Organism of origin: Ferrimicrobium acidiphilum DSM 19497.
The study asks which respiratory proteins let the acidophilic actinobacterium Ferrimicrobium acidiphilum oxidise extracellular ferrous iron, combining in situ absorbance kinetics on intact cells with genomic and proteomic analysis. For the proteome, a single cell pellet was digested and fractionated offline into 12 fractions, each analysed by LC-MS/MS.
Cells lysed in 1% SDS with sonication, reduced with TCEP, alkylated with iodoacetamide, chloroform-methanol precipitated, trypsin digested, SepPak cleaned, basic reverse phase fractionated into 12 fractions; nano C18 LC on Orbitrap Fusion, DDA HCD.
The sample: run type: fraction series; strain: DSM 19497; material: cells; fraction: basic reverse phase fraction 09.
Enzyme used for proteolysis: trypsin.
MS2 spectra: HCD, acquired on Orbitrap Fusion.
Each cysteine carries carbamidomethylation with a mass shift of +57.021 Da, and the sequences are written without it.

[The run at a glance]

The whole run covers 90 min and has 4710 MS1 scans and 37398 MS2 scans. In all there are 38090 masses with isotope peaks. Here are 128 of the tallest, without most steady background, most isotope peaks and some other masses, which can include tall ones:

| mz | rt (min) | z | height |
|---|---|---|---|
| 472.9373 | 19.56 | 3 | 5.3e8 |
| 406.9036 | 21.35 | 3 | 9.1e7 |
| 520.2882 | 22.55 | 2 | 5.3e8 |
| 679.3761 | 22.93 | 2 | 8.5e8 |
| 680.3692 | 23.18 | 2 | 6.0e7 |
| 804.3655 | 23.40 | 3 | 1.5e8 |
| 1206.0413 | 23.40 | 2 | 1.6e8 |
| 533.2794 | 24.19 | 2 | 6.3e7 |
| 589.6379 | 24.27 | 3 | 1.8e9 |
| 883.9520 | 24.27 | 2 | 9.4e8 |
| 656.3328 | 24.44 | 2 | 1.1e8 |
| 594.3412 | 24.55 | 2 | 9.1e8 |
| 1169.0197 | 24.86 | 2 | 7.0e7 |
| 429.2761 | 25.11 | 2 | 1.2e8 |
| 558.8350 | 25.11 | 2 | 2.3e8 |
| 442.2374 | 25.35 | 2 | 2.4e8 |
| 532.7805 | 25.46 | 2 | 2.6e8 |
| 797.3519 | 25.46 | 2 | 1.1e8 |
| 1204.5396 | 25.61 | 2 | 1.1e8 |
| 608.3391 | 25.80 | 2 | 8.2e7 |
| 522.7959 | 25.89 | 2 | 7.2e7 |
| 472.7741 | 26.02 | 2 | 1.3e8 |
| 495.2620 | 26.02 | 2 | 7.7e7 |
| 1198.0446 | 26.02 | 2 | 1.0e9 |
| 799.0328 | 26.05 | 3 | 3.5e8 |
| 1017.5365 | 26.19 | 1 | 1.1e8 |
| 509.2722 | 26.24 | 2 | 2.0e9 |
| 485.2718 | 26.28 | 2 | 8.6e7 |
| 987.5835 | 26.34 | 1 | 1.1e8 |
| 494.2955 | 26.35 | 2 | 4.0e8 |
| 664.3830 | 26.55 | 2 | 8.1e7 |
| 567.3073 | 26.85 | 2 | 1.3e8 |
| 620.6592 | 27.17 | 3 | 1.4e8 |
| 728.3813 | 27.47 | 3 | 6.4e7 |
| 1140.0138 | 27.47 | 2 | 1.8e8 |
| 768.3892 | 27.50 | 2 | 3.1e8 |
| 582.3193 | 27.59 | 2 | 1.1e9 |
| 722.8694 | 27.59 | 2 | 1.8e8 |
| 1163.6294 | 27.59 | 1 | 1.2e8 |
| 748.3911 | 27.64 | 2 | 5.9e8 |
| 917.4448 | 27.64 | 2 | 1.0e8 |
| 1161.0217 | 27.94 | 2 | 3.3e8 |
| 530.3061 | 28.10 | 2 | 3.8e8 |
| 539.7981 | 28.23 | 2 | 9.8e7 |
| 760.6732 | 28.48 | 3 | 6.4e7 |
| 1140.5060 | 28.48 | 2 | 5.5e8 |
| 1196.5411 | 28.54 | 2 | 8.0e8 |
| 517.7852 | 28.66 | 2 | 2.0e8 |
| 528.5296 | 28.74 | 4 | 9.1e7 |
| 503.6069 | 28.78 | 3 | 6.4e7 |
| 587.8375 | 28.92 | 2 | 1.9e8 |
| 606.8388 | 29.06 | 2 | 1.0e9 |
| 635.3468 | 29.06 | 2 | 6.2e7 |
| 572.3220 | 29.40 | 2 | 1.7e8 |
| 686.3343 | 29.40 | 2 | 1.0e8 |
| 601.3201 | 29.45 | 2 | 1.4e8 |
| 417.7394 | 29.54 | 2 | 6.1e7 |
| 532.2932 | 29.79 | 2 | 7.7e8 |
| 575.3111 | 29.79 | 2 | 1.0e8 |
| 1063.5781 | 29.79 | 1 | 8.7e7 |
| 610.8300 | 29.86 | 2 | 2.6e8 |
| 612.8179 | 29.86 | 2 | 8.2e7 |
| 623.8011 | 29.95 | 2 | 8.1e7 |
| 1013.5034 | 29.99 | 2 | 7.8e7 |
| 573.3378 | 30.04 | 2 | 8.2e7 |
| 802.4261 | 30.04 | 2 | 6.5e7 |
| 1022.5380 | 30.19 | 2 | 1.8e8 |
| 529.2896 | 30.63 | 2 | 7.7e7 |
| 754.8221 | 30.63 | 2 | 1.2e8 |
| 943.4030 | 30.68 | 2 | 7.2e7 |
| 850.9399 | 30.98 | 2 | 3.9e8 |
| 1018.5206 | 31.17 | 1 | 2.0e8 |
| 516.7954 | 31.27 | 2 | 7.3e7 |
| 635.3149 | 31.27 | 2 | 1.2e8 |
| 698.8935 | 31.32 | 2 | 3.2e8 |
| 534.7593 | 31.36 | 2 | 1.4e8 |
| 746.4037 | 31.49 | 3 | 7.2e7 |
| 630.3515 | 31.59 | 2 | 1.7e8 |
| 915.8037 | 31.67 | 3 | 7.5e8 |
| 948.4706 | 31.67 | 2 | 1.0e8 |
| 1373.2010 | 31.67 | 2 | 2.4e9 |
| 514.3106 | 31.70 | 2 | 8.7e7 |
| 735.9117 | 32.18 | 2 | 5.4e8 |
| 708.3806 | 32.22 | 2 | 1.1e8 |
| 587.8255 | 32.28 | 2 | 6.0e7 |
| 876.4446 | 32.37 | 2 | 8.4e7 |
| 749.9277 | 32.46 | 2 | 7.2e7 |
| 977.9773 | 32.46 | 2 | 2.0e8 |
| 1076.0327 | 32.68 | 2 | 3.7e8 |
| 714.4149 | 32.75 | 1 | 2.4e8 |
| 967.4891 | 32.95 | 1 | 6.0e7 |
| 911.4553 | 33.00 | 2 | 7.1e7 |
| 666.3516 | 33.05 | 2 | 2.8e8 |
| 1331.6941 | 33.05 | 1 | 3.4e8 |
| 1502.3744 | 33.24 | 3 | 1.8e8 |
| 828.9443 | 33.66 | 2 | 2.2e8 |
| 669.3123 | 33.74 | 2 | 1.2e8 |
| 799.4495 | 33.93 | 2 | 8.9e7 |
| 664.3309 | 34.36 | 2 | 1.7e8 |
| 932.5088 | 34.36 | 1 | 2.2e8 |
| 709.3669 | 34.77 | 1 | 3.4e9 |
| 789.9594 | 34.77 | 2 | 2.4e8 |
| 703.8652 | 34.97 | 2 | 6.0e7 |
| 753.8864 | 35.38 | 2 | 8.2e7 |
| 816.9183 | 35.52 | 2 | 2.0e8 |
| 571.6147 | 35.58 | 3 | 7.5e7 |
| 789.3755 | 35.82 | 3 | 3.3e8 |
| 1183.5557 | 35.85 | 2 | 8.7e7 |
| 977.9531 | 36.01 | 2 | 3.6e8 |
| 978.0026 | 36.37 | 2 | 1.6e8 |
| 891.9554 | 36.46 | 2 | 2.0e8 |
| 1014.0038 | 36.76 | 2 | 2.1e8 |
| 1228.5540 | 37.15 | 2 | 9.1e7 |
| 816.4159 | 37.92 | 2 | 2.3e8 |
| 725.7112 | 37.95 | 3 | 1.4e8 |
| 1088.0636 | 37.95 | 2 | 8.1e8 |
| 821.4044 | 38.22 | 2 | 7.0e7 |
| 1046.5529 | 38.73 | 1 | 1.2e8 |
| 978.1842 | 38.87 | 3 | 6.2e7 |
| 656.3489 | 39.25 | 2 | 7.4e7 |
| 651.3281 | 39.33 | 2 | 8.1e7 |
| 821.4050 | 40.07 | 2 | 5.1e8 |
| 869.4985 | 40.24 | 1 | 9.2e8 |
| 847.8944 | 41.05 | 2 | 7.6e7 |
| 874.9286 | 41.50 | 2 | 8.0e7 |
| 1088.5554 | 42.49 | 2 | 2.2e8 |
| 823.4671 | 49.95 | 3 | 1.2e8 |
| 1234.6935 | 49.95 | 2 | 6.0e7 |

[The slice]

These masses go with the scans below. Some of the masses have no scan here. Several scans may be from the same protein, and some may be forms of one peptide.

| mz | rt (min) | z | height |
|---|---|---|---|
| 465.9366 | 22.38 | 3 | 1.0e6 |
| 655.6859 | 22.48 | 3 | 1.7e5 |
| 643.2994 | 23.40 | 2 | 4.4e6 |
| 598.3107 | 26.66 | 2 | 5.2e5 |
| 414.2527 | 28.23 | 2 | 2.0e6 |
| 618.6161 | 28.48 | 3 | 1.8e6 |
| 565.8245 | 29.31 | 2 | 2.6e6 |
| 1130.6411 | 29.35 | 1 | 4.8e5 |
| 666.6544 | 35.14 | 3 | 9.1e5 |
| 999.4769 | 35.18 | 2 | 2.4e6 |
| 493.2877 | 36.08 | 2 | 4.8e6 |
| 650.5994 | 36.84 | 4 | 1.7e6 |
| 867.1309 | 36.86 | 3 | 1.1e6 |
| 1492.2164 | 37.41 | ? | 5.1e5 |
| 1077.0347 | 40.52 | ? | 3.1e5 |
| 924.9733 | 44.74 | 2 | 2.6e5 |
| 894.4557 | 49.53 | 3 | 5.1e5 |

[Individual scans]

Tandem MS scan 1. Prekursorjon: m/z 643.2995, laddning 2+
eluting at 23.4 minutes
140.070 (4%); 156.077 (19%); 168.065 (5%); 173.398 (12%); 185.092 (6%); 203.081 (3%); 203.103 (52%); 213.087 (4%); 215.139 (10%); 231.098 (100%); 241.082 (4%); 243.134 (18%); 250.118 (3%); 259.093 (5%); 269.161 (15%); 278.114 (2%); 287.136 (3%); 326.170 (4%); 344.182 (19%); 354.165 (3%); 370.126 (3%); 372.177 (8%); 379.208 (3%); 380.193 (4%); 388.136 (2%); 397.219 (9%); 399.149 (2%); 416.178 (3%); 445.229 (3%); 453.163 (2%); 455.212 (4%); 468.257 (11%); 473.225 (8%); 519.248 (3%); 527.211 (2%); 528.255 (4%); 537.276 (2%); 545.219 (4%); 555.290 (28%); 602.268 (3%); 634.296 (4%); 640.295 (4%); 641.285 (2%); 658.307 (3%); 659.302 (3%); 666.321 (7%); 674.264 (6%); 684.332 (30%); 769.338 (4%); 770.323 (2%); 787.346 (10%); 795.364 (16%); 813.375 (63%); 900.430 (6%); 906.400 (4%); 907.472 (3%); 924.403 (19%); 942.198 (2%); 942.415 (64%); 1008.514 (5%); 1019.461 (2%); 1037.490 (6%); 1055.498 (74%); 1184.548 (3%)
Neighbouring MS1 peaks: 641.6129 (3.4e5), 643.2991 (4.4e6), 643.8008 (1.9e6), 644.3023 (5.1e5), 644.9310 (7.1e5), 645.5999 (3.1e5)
Rank 1: TELEEESAQLH
How sure: almost certain, 99%
Fragment assignments:
* 156.08 = y1
* 269.16 = y2
* 397.22 = y3
* 468.26 = y4
* 555.29 = y5
* 684.33 = y6
* 813.38 = y7
* 942.42 = y8
* 1055.50 = y9
* 528.26 = y9++
* 1184.55 = y10
* 231.10 = b2
* 344.18 = b3
* 473.23 = b4
* 602.27 = b5
* 379.21 = y3-H2O
* 380.19 = y3-NH3
* 537.28 = y5-H2O
* 666.32 = y6-H2O
* 795.36 = y7-H2O
* 924.40 = y8-H2O
* 1037.49 = y9-H2O
* 519.25 = y9-H2O++
* 213.09 = b2-H2O
* 326.17 = b3-H2O
* 455.21 = b4-H2O
* 203.10 = a2
* 445.23 = a4
* 634.30 = parent-H2O++
* 215.14 = internal EL-CO
* 241.08 = internal EE-H2O
* 243.13 = internal EL
* 259.09 = internal EE
* 287.14 = internal SAQ
* 354.17 = internal ELE-H2O
* 370.13 = internal EEE-H2O
* 372.18 = internal ELE
* 388.14 = internal EEE
* 416.18 = internal ESAQ

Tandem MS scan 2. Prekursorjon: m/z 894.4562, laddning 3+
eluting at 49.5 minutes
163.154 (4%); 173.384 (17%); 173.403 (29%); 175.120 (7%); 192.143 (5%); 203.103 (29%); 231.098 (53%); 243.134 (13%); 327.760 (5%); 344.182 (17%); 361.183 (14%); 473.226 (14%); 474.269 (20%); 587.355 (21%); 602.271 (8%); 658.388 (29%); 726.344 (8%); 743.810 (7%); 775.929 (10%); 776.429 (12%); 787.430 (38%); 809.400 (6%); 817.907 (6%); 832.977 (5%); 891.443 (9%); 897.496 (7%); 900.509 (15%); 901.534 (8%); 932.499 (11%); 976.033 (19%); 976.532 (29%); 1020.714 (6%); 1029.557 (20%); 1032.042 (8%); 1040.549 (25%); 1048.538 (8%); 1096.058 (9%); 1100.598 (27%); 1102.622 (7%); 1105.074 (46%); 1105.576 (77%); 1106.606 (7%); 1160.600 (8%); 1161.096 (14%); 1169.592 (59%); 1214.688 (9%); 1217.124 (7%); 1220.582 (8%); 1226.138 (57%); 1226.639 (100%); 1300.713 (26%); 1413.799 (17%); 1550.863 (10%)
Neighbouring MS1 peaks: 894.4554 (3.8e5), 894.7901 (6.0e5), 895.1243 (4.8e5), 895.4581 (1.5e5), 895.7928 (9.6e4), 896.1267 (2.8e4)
Against scan 1, the neutral mass is about 1395.76 Da heavier. Shared peaks include that scan's b2, b3, b4 and b5. Moved by the same mass, divided by the ion's charge: scan 1's y9++ to 1226.14 (y22++ here).
Rank 1: TELEEESAQ[Deamidated]LHLSIAELEAILADR
How sure: highly likely, 90%
Fragment assignments:
* 175.12 = y1
* 361.18 = y3
* 474.27 = y4
* 587.36 = y5
* 658.39 = y6
* 787.43 = y7
* 900.51 = y8
* 1029.56 = y9
* 1100.60 = y10
* 1300.71 = y12
* 1413.80 = y13
* 1550.86 = y14
* 775.93 = y14++
* 976.03 = y18++
* 1040.55 = y19++
* 1105.07 = y20++
* 1169.59 = y21++
* 1226.14 = y22++
* 231.10 = b2
* 344.18 = b3
* 473.23 = b4
* 602.27 = b5
* 1161.10 = b21++
* 1032.04 = y19-NH3++
* 1096.06 = y20-H2O++
* 1160.60 = y21-H2O++
* 1217.12 = y22-H2O++
* 817.91 = b15-H2O++
* 203.10 = a2
* 243.13 = internal EL
* 776.43 = y14++ M+1
* 976.53 = y18++ M+1
* 1105.58 = y20++ M+1
* 1226.64 = y22++ M+1

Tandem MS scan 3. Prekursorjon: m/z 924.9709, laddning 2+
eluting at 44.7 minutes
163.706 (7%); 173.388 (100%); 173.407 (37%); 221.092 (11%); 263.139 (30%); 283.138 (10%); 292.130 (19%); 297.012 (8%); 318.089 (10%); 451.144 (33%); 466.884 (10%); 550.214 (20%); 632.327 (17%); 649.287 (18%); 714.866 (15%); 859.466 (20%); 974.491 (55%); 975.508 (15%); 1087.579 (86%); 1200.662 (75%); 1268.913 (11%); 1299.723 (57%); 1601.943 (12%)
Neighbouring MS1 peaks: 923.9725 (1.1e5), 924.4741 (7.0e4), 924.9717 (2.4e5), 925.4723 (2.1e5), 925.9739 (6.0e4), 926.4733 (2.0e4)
Rank 1: DGYDVVILDNLSADALR
How sure: highly likely, 90%
Fragment assignments:
* 632.33 = y6
* 859.47 = y8
* 974.49 = y9
* 1087.58 = y10
* 1200.66 = y11
* 1299.72 = y12
* 451.14 = b4
* 550.21 = b5
* 649.29 = b6
* 221.09 = internal GY

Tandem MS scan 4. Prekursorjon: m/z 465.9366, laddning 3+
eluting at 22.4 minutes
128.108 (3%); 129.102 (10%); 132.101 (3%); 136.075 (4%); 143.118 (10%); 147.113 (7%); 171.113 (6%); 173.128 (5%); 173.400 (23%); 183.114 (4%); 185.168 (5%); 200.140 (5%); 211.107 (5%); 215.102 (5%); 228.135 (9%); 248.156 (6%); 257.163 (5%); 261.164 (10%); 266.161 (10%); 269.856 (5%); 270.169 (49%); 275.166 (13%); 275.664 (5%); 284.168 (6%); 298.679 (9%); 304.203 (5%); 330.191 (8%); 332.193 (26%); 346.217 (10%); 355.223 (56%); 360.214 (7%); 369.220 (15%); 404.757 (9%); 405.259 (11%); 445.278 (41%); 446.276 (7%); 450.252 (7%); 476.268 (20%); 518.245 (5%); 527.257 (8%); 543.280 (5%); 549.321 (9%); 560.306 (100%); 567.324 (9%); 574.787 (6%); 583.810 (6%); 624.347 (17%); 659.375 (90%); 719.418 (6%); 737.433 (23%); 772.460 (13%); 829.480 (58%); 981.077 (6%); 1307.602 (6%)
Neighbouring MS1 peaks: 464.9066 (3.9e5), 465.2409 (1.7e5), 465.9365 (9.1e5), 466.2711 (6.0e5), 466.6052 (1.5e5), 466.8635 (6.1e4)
Rank 1: HKTTVGLVDLGQK
How sure: almost certain, 99%
Fragment assignments:
* 147.11 = y1
* 332.19 = y3
* 445.28 = y4
* 560.31 = y5
* 659.38 = y6
* 330.19 = y6++
* 772.46 = y7
* 829.48 = y8
* 266.16 = b2
* 567.32 = b5
* 284.17 = b5++
* 624.35 = b6
* 737.43 = b7
* 369.22 = b7++
* 476.27 = b9++
* 129.10 = y1-H2O
* 257.16 = y2-H2O
* 543.28 = y5-NH3
* 450.25 = b4-H2O
* 549.32 = b5-H2O
* 719.42 = b7-H2O
* 360.21 = b7-H2O++
* 143.12 = internal GL-CO
* 171.11 = internal GL
* 215.10 = internal VD

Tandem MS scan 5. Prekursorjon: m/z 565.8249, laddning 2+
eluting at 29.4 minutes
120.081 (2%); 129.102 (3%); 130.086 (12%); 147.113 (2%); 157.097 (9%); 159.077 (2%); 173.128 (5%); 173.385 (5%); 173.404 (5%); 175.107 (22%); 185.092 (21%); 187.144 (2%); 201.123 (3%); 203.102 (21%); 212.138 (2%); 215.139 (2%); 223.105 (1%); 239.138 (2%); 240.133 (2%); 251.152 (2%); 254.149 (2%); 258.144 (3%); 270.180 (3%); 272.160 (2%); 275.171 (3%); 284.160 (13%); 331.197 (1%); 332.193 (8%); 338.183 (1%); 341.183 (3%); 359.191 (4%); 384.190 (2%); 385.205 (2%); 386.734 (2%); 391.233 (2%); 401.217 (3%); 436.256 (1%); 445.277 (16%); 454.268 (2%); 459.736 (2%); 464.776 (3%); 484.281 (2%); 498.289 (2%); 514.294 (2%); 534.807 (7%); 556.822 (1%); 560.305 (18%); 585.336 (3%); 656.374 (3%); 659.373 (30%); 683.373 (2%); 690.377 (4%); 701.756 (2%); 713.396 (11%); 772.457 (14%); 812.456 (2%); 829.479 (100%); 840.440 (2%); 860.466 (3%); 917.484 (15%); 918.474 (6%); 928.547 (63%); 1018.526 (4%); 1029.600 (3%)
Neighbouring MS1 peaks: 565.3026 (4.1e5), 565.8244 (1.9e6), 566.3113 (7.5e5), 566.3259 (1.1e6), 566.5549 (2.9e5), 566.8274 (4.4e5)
Against scan 4, this peptide measures about 265.15 Da lighter. The peaks in common include that scan's y1, y3, y4, y5, y6, y7 and y8. Shifted by that mass: scan 4's b6 to 359.19 (b4 here).
Rank 1: TTVGLVDLGQK
How sure: almost certain, 99%
Fragment assignments:
* 147.11 = y1
* 275.17 = y2
* 332.19 = y3
* 445.28 = y4
* 560.31 = y5
* 659.37 = y6
* 772.46 = y7
* 386.73 = y7++
* 829.48 = y8
* 928.55 = y9
* 464.78 = y9++
* 1029.60 = y10
* 203.10 = b2
* 359.19 = b4
* 129.10 = y1-H2O
* 130.09 = y1-NH3
* 258.14 = y2-NH3
* 812.46 = y8-NH3
* 185.09 = b2-H2O
* 284.16 = b3-H2O
* 341.18 = b4-H2O
* 454.27 = b5-H2O
* 175.11 = a2
* 331.20 = a4
* 556.82 = parent-H2O++
* 157.10 = internal VG
* 173.13 = internal TV-CO
* 201.12 = internal TV
* 270.18 = internal VGL
* 385.21 = internal GLVD

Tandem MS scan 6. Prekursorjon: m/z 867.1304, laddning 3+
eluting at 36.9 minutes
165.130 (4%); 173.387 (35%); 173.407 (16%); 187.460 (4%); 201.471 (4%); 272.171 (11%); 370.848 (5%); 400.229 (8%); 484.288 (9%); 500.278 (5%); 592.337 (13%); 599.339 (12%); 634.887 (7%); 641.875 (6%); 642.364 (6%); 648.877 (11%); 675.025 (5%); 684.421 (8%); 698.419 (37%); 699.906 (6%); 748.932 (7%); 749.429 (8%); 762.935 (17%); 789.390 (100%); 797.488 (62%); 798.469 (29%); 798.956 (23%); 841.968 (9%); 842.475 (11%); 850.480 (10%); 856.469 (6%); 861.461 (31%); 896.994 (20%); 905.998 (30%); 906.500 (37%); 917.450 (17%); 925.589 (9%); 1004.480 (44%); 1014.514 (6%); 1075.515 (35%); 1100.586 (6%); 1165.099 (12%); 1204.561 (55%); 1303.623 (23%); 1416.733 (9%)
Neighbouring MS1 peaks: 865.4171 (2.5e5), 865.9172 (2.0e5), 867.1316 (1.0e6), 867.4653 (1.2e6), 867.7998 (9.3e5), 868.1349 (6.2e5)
Rank 1: VRLDTIVKEELVEASQPYEQPR
How sure: almost certain, 99%
Fragment assignments:
* 272.17 = y2
* 400.23 = y3
* 789.39 = y6
* 917.45 = y7
* 1004.48 = y8
* 1075.52 = y9
* 1204.56 = y10
* 1303.62 = y11
* 484.29 = b4
* 698.42 = b6
* 797.49 = b7
* 925.59 = b8
* 592.34 = b10++
* 648.88 = b11++
* 762.94 = b13++
* 841.97 = b15++
* 906.00 = b16++
* 1100.59 = b19++
* 896.99 = b16-H2O++
* 861.46 = parent-NH3+++
* 842.48 = b15++ M+1
* 906.50 = b16++ M+1

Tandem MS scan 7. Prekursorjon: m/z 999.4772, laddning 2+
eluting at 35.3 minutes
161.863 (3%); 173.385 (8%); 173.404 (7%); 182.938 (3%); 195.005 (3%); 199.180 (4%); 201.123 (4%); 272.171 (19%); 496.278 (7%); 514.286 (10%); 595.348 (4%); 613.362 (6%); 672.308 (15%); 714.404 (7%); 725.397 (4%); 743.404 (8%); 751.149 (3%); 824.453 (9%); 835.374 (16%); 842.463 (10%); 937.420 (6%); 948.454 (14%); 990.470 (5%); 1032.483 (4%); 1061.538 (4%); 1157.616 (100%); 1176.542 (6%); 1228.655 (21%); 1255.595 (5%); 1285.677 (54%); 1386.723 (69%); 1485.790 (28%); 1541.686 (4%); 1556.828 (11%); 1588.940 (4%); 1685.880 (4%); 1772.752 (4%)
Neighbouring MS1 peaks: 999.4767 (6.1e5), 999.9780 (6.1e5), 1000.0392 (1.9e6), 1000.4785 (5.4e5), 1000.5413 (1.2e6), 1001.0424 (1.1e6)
Rank 1: LITEDSYDLLYGNNDPR
How sure: highly likely, 90%
Fragment assignments:
* 272.17 = y2
* 672.31 = y6
* 835.37 = y7
* 948.45 = y8
* 1061.54 = y9
* 1541.69 = y13
* 937.42 = b8
* 1032.48 = b9-H2O
* 199.18 = a2
* 990.47 = parent-H2O++
Apparently also in the isolation window: TVLEAVTGAPVTIEETGGVR (2+), giving b2 201.12, b5 514.29, b7 714.40, b9 842.46, y11 1157.62, y12 1228.66, y13 1285.68, y14 1386.72, y15 1485.79, y16 1556.83, y17 1685.88

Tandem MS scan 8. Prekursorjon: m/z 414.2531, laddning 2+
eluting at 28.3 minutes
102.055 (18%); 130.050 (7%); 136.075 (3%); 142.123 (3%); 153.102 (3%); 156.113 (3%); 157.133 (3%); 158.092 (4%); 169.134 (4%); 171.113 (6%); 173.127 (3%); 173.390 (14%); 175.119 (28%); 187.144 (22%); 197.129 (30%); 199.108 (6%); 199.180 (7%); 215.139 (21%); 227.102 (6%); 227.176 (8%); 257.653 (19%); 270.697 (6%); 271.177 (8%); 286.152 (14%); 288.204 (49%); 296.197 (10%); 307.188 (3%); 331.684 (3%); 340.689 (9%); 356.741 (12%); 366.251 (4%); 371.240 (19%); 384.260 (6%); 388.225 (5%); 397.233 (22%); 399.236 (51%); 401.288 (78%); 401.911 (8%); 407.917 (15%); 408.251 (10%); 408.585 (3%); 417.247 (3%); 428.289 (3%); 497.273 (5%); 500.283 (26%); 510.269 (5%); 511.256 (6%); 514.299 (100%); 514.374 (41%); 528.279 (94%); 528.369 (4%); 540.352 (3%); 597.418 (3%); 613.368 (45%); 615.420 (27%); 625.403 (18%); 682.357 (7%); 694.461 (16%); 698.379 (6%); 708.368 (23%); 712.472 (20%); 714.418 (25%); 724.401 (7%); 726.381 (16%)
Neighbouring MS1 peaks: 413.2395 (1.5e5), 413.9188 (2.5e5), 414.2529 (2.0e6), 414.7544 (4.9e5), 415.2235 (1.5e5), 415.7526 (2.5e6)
Rank 1: LTVPELR
How sure: almost certain, 99%
Fragment assignments:
* 175.12 = y1
* 288.20 = y2
* 417.25 = y3
* 514.30 = y4
* 257.65 = y4++
* 613.37 = y5
* 307.19 = y5++
* 714.42 = y6
* 215.14 = b2
* 158.09 = y1-NH3
* 271.18 = y2-NH3
* 399.24 = y3-H2O
* 497.27 = y4-NH3
* 197.13 = b2-H2O
* 296.20 = b3-H2O
* 187.14 = a2
* 199.11 = internal PE-CO
* 227.10 = internal PE
* 102.06 = Imm-E

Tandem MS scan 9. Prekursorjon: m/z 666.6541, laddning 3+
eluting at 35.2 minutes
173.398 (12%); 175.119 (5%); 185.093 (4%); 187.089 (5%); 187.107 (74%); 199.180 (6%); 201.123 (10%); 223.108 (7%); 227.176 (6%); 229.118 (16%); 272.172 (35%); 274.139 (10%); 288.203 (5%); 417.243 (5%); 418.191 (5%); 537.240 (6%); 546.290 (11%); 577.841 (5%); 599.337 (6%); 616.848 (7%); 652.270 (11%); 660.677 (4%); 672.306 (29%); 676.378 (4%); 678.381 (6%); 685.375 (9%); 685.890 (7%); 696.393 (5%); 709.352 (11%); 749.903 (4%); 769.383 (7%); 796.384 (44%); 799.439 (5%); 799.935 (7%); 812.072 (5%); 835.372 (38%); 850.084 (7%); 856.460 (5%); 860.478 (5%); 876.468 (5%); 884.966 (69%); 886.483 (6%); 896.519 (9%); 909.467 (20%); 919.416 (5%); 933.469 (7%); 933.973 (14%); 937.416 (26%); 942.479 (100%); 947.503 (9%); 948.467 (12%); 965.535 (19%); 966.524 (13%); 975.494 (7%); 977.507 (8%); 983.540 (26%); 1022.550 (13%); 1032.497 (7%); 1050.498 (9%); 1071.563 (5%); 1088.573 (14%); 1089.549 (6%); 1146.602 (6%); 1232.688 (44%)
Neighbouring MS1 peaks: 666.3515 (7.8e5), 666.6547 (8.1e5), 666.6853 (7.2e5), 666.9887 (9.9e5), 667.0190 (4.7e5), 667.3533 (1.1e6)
Same neutral mass as scan 7, in a different charge state and at about the same time. The peaks in common include that scan's b8, y2, y6, y7 and y8.
Rank 1: LITEDSYDLLYGNNDPR
How sure: highly likely, 90%
Fragment assignments:
* 175.12 = y1
* 272.17 = y2
* 672.31 = y6
* 835.37 = y7
* 418.19 = y7++
* 948.47 = y8
* 227.18 = b2
* 937.42 = b8
* 1050.50 = b9
* 919.42 = b8-H2O
* 1032.50 = b9-H2O
* 199.18 = a2

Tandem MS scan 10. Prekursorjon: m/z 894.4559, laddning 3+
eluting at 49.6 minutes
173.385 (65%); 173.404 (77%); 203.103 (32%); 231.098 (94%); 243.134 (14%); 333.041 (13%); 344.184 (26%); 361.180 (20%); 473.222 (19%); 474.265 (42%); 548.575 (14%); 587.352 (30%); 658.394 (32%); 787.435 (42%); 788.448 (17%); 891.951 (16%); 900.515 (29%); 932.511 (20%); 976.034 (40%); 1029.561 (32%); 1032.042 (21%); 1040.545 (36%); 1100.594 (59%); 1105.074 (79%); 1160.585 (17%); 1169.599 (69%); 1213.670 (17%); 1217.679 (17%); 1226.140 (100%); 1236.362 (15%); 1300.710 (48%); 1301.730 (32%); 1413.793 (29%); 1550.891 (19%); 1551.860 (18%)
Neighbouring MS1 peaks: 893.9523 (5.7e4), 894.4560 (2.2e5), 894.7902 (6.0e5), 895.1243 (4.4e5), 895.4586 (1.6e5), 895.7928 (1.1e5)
The same precursor as scan 2 and at about the same time. Shared peaks include that scan's y10, y12, y13, y18++, y19++, y20++, y21++ and y22++.
Rank 1: TELEEESAQ[Deamidated]LHLSIAELEAILADR
How sure: highly likely, 90%
Fragment assignments:
* 361.18 = y3
* 474.27 = y4
* 587.35 = y5
* 658.39 = y6
* 787.44 = y7
* 900.52 = y8
* 1029.56 = y9
* 1100.59 = y10
* 1213.67 = y11
* 1300.71 = y12
* 1413.79 = y13
* 932.51 = y17++
* 976.03 = y18++
* 1040.55 = y19++
* 1105.07 = y20++
* 1169.60 = y21++
* 1226.14 = y22++
* 231.10 = b2
* 344.18 = b3
* 473.22 = b4
* 1032.04 = y19-NH3++
* 1160.59 = y21-H2O++
* 203.10 = a2
* 243.13 = internal EL

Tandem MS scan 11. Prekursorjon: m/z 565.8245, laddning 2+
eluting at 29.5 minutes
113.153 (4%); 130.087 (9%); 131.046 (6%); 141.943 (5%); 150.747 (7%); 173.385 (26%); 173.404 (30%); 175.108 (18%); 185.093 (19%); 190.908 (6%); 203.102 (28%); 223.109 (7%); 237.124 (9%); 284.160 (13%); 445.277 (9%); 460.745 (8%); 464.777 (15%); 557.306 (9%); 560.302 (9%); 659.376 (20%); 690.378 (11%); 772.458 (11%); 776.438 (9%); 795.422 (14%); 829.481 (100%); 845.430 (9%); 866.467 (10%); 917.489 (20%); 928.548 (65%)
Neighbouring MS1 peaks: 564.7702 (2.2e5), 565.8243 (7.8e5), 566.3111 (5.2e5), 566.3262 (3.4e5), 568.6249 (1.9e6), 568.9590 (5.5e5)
The same precursor as scan 5 and at about the same time. The peaks in common include scan 5's b2, y4, y5, y6, y7, y8, y9 and y9++.
Rank 1: TTVGLVDLGQK
How sure: almost certain, 99%
Fragment assignments:
* 445.28 = y4
* 560.30 = y5
* 659.38 = y6
* 772.46 = y7
* 829.48 = y8
* 928.55 = y9
* 464.78 = y9++
* 203.10 = b2
* 130.09 = y1-NH3
* 185.09 = b2-H2O
* 284.16 = b3-H2O
* 175.11 = a2
* 557.31 = parent-NH3++

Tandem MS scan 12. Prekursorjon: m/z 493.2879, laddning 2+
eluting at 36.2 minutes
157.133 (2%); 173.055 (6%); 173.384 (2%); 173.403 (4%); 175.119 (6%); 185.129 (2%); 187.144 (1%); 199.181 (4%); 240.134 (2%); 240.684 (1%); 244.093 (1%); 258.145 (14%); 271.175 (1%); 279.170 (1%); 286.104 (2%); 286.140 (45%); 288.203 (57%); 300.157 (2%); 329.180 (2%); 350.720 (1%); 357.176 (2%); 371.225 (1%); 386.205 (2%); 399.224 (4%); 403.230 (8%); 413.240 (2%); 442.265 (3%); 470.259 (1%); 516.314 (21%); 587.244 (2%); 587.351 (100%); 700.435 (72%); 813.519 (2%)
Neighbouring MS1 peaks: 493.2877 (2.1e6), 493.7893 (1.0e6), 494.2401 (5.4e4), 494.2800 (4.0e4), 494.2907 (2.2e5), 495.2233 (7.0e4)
Rank 1: DGLIAIDLR
How sure: almost certain, 99%
Fragment assignments:
* 175.12 = y1
* 288.20 = y2
* 403.23 = y3
* 516.31 = y4
* 587.35 = y5
* 700.44 = y6
* 350.72 = y6++
* 813.52 = y7
* 173.06 = b2
* 286.14 = b3
* 399.22 = b4
* 470.26 = b5
* 271.18 = y2-NH3
* 386.21 = y3-NH3
* 258.15 = a3
* 442.27 = a5
* 157.13 = internal IA-CO
* 185.13 = internal IA
* 300.16 = internal AID
* 413.24 = internal IAID

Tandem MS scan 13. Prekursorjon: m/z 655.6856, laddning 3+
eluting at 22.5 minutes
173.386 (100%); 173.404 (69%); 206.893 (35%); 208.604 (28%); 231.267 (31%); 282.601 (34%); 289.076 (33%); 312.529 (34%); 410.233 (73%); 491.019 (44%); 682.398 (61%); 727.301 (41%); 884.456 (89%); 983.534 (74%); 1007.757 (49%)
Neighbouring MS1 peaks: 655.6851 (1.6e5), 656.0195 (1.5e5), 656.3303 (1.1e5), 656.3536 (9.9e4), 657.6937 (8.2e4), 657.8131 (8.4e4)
Rank 1: RVNAQLHYVGGAPEVAQR
How sure: about even, 60%
Fragment assignments:
* 884.46 = y9
* 983.53 = y10
* 682.40 = b6
* 410.23 = b7++

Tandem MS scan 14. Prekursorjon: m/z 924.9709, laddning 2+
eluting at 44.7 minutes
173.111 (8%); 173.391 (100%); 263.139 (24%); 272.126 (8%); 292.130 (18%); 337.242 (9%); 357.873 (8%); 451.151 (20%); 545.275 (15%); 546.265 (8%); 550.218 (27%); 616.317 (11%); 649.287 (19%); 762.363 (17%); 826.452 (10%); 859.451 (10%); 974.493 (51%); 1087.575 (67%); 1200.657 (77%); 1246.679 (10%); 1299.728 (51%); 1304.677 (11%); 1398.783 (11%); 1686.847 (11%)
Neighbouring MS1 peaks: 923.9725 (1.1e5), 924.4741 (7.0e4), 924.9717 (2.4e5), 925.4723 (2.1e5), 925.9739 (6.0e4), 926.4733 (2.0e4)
Same precursor as scan 3 and at about the same time. Recurring here: scan 3's b4, b5, b6, y8, y9, y10, y11 and y12.
Rank 1: DGYDVVILDNLSADALR
How sure: highly likely, 90%
Fragment assignments:
* 859.45 = y8
* 974.49 = y9
* 1087.58 = y10
* 1200.66 = y11
* 1299.73 = y12
* 1398.78 = y13
* 451.15 = b4
* 550.22 = b5
* 649.29 = b6
* 762.36 = b7

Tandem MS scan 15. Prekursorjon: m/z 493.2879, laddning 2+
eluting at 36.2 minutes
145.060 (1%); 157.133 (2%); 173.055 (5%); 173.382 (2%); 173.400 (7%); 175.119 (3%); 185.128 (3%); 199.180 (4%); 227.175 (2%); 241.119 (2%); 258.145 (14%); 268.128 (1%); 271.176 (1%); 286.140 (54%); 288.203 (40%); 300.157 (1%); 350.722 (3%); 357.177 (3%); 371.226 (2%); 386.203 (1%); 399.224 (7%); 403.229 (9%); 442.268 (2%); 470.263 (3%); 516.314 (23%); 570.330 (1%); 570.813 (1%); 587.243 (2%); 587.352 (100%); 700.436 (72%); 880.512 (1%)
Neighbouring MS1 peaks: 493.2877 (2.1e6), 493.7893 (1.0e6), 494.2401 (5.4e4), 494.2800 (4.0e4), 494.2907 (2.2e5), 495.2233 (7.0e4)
The same precursor as scan 12 and at about the same time. The peaks in common include that scan's b5, y1, y2, y3, y4, y5, y6 and y6++.
Rank 1: DGLIAIDLR
How sure: almost certain, 99%
Fragment assignments:
* 175.12 = y1
* 288.20 = y2
* 403.23 = y3
* 516.31 = y4
* 587.35 = y5
* 700.44 = y6
* 350.72 = y6++
* 173.06 = b2
* 286.14 = b3
* 399.22 = b4
* 470.26 = b5
* 271.18 = y2-NH3
* 386.20 = y3-NH3
* 570.33 = y5-NH3
* 268.13 = b3-H2O
* 145.06 = a2
* 258.15 = a3
* 371.23 = a4
* 442.27 = a5
* 157.13 = internal IA-CO
* 185.13 = internal IA
* 199.18 = internal LI-CO
* 227.18 = internal LI
* 300.16 = internal AID

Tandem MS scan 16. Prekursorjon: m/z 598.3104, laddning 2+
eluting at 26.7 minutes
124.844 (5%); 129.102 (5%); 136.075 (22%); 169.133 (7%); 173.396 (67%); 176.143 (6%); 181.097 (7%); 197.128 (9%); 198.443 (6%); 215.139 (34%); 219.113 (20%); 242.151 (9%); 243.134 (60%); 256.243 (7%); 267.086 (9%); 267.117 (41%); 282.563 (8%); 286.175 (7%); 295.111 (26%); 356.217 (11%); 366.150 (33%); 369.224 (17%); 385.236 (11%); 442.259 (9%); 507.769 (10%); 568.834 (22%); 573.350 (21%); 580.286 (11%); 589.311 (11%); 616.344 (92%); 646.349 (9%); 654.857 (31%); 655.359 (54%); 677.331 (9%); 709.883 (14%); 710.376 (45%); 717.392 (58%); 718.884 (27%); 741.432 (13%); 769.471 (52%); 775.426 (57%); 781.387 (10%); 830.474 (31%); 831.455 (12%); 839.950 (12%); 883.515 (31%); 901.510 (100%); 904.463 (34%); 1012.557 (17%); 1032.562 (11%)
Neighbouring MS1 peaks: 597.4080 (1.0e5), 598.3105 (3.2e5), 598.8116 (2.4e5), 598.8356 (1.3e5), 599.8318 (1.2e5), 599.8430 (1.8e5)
Rank 1: YMALTPGTSVR
How sure: almost certain, 99%
Fragment assignments:
* 616.34 = y6
* 717.39 = y7
* 830.47 = y8
* 901.51 = y9
* 1032.56 = y10
* 295.11 = b2
* 366.15 = b3
* 580.29 = b5
* 677.33 = b6
* 883.52 = y9-H2O
* 442.26 = y9-H2O++
* 507.77 = y10-H2O++
* 267.12 = a2
* 589.31 = parent-H2O++
* 197.13 = internal LT-H2O
* 215.14 = internal LT
* 286.18 = internal ALT
* 136.08 = Imm-Y

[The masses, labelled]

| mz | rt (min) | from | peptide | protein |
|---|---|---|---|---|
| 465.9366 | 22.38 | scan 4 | HKTTVGLVDLGQK | eCIS core domain-containing protein (A0A0D8FTE9) |
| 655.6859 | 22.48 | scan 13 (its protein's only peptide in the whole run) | RVNAQLHYVGGAPEVAQR (uncertain) | minD, if the peptide is right (rests on one peptide) |
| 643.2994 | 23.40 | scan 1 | TELEEESAQLH | gyrA |
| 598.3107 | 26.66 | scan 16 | YMALTPGTSVR | leuC |
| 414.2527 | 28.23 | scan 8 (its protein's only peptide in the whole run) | LTVPELR | DinB superfamily protein (A0A0D8FRG7) (rests on one peptide) |
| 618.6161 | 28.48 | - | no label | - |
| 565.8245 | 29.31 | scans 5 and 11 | TTVGLVDLGQK | eCIS core domain-containing protein (A0A0D8FTE9) |
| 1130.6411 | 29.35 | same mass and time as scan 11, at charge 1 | TTVGLVDLGQK | eCIS core domain-containing protein (A0A0D8FTE9) |
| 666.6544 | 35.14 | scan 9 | LITEDSYDLLYGNNDPR | eCIS core domain-containing protein (A0A0D8FTE9) |
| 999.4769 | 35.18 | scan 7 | LITEDSYDLLYGNNDPR | eCIS core domain-containing protein (A0A0D8FTE9) |
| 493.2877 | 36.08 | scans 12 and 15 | DGLIAIDLR | gyrA |
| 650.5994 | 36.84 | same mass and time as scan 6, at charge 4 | VRLDTIVKEELVEASQPYEQPR | gyrA |
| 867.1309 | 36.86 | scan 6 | VRLDTIVKEELVEASQPYEQPR | gyrA |
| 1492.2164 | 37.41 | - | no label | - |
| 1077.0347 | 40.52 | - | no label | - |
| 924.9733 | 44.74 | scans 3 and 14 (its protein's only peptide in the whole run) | DGYDVVILDNLSADALR | Methyltransferase domain-containing protein (A0A0D8FVC2) (rests on one peptide) |
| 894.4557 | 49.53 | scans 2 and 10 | TELEEESAQ[Deamidated]LHLSIAELEAILADR | gyrA |

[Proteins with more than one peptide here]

- Scans 1, 2, 6, 10, 12 and 15: 4 peptides of DNA topoisomerase (ATP-hydrolyzing) (gyrA, A0A0D8FTI6). These scans cover residues 443-488 and 640-648 of its 820 residues.
- Scans 4, 5, 7, 9 and 11: 3 peptides of eCIS core domain-containing protein (FEAC_20660, A0A0D8FTE9). These scans cover residues 249-265 and 346-358 of its 524 residues.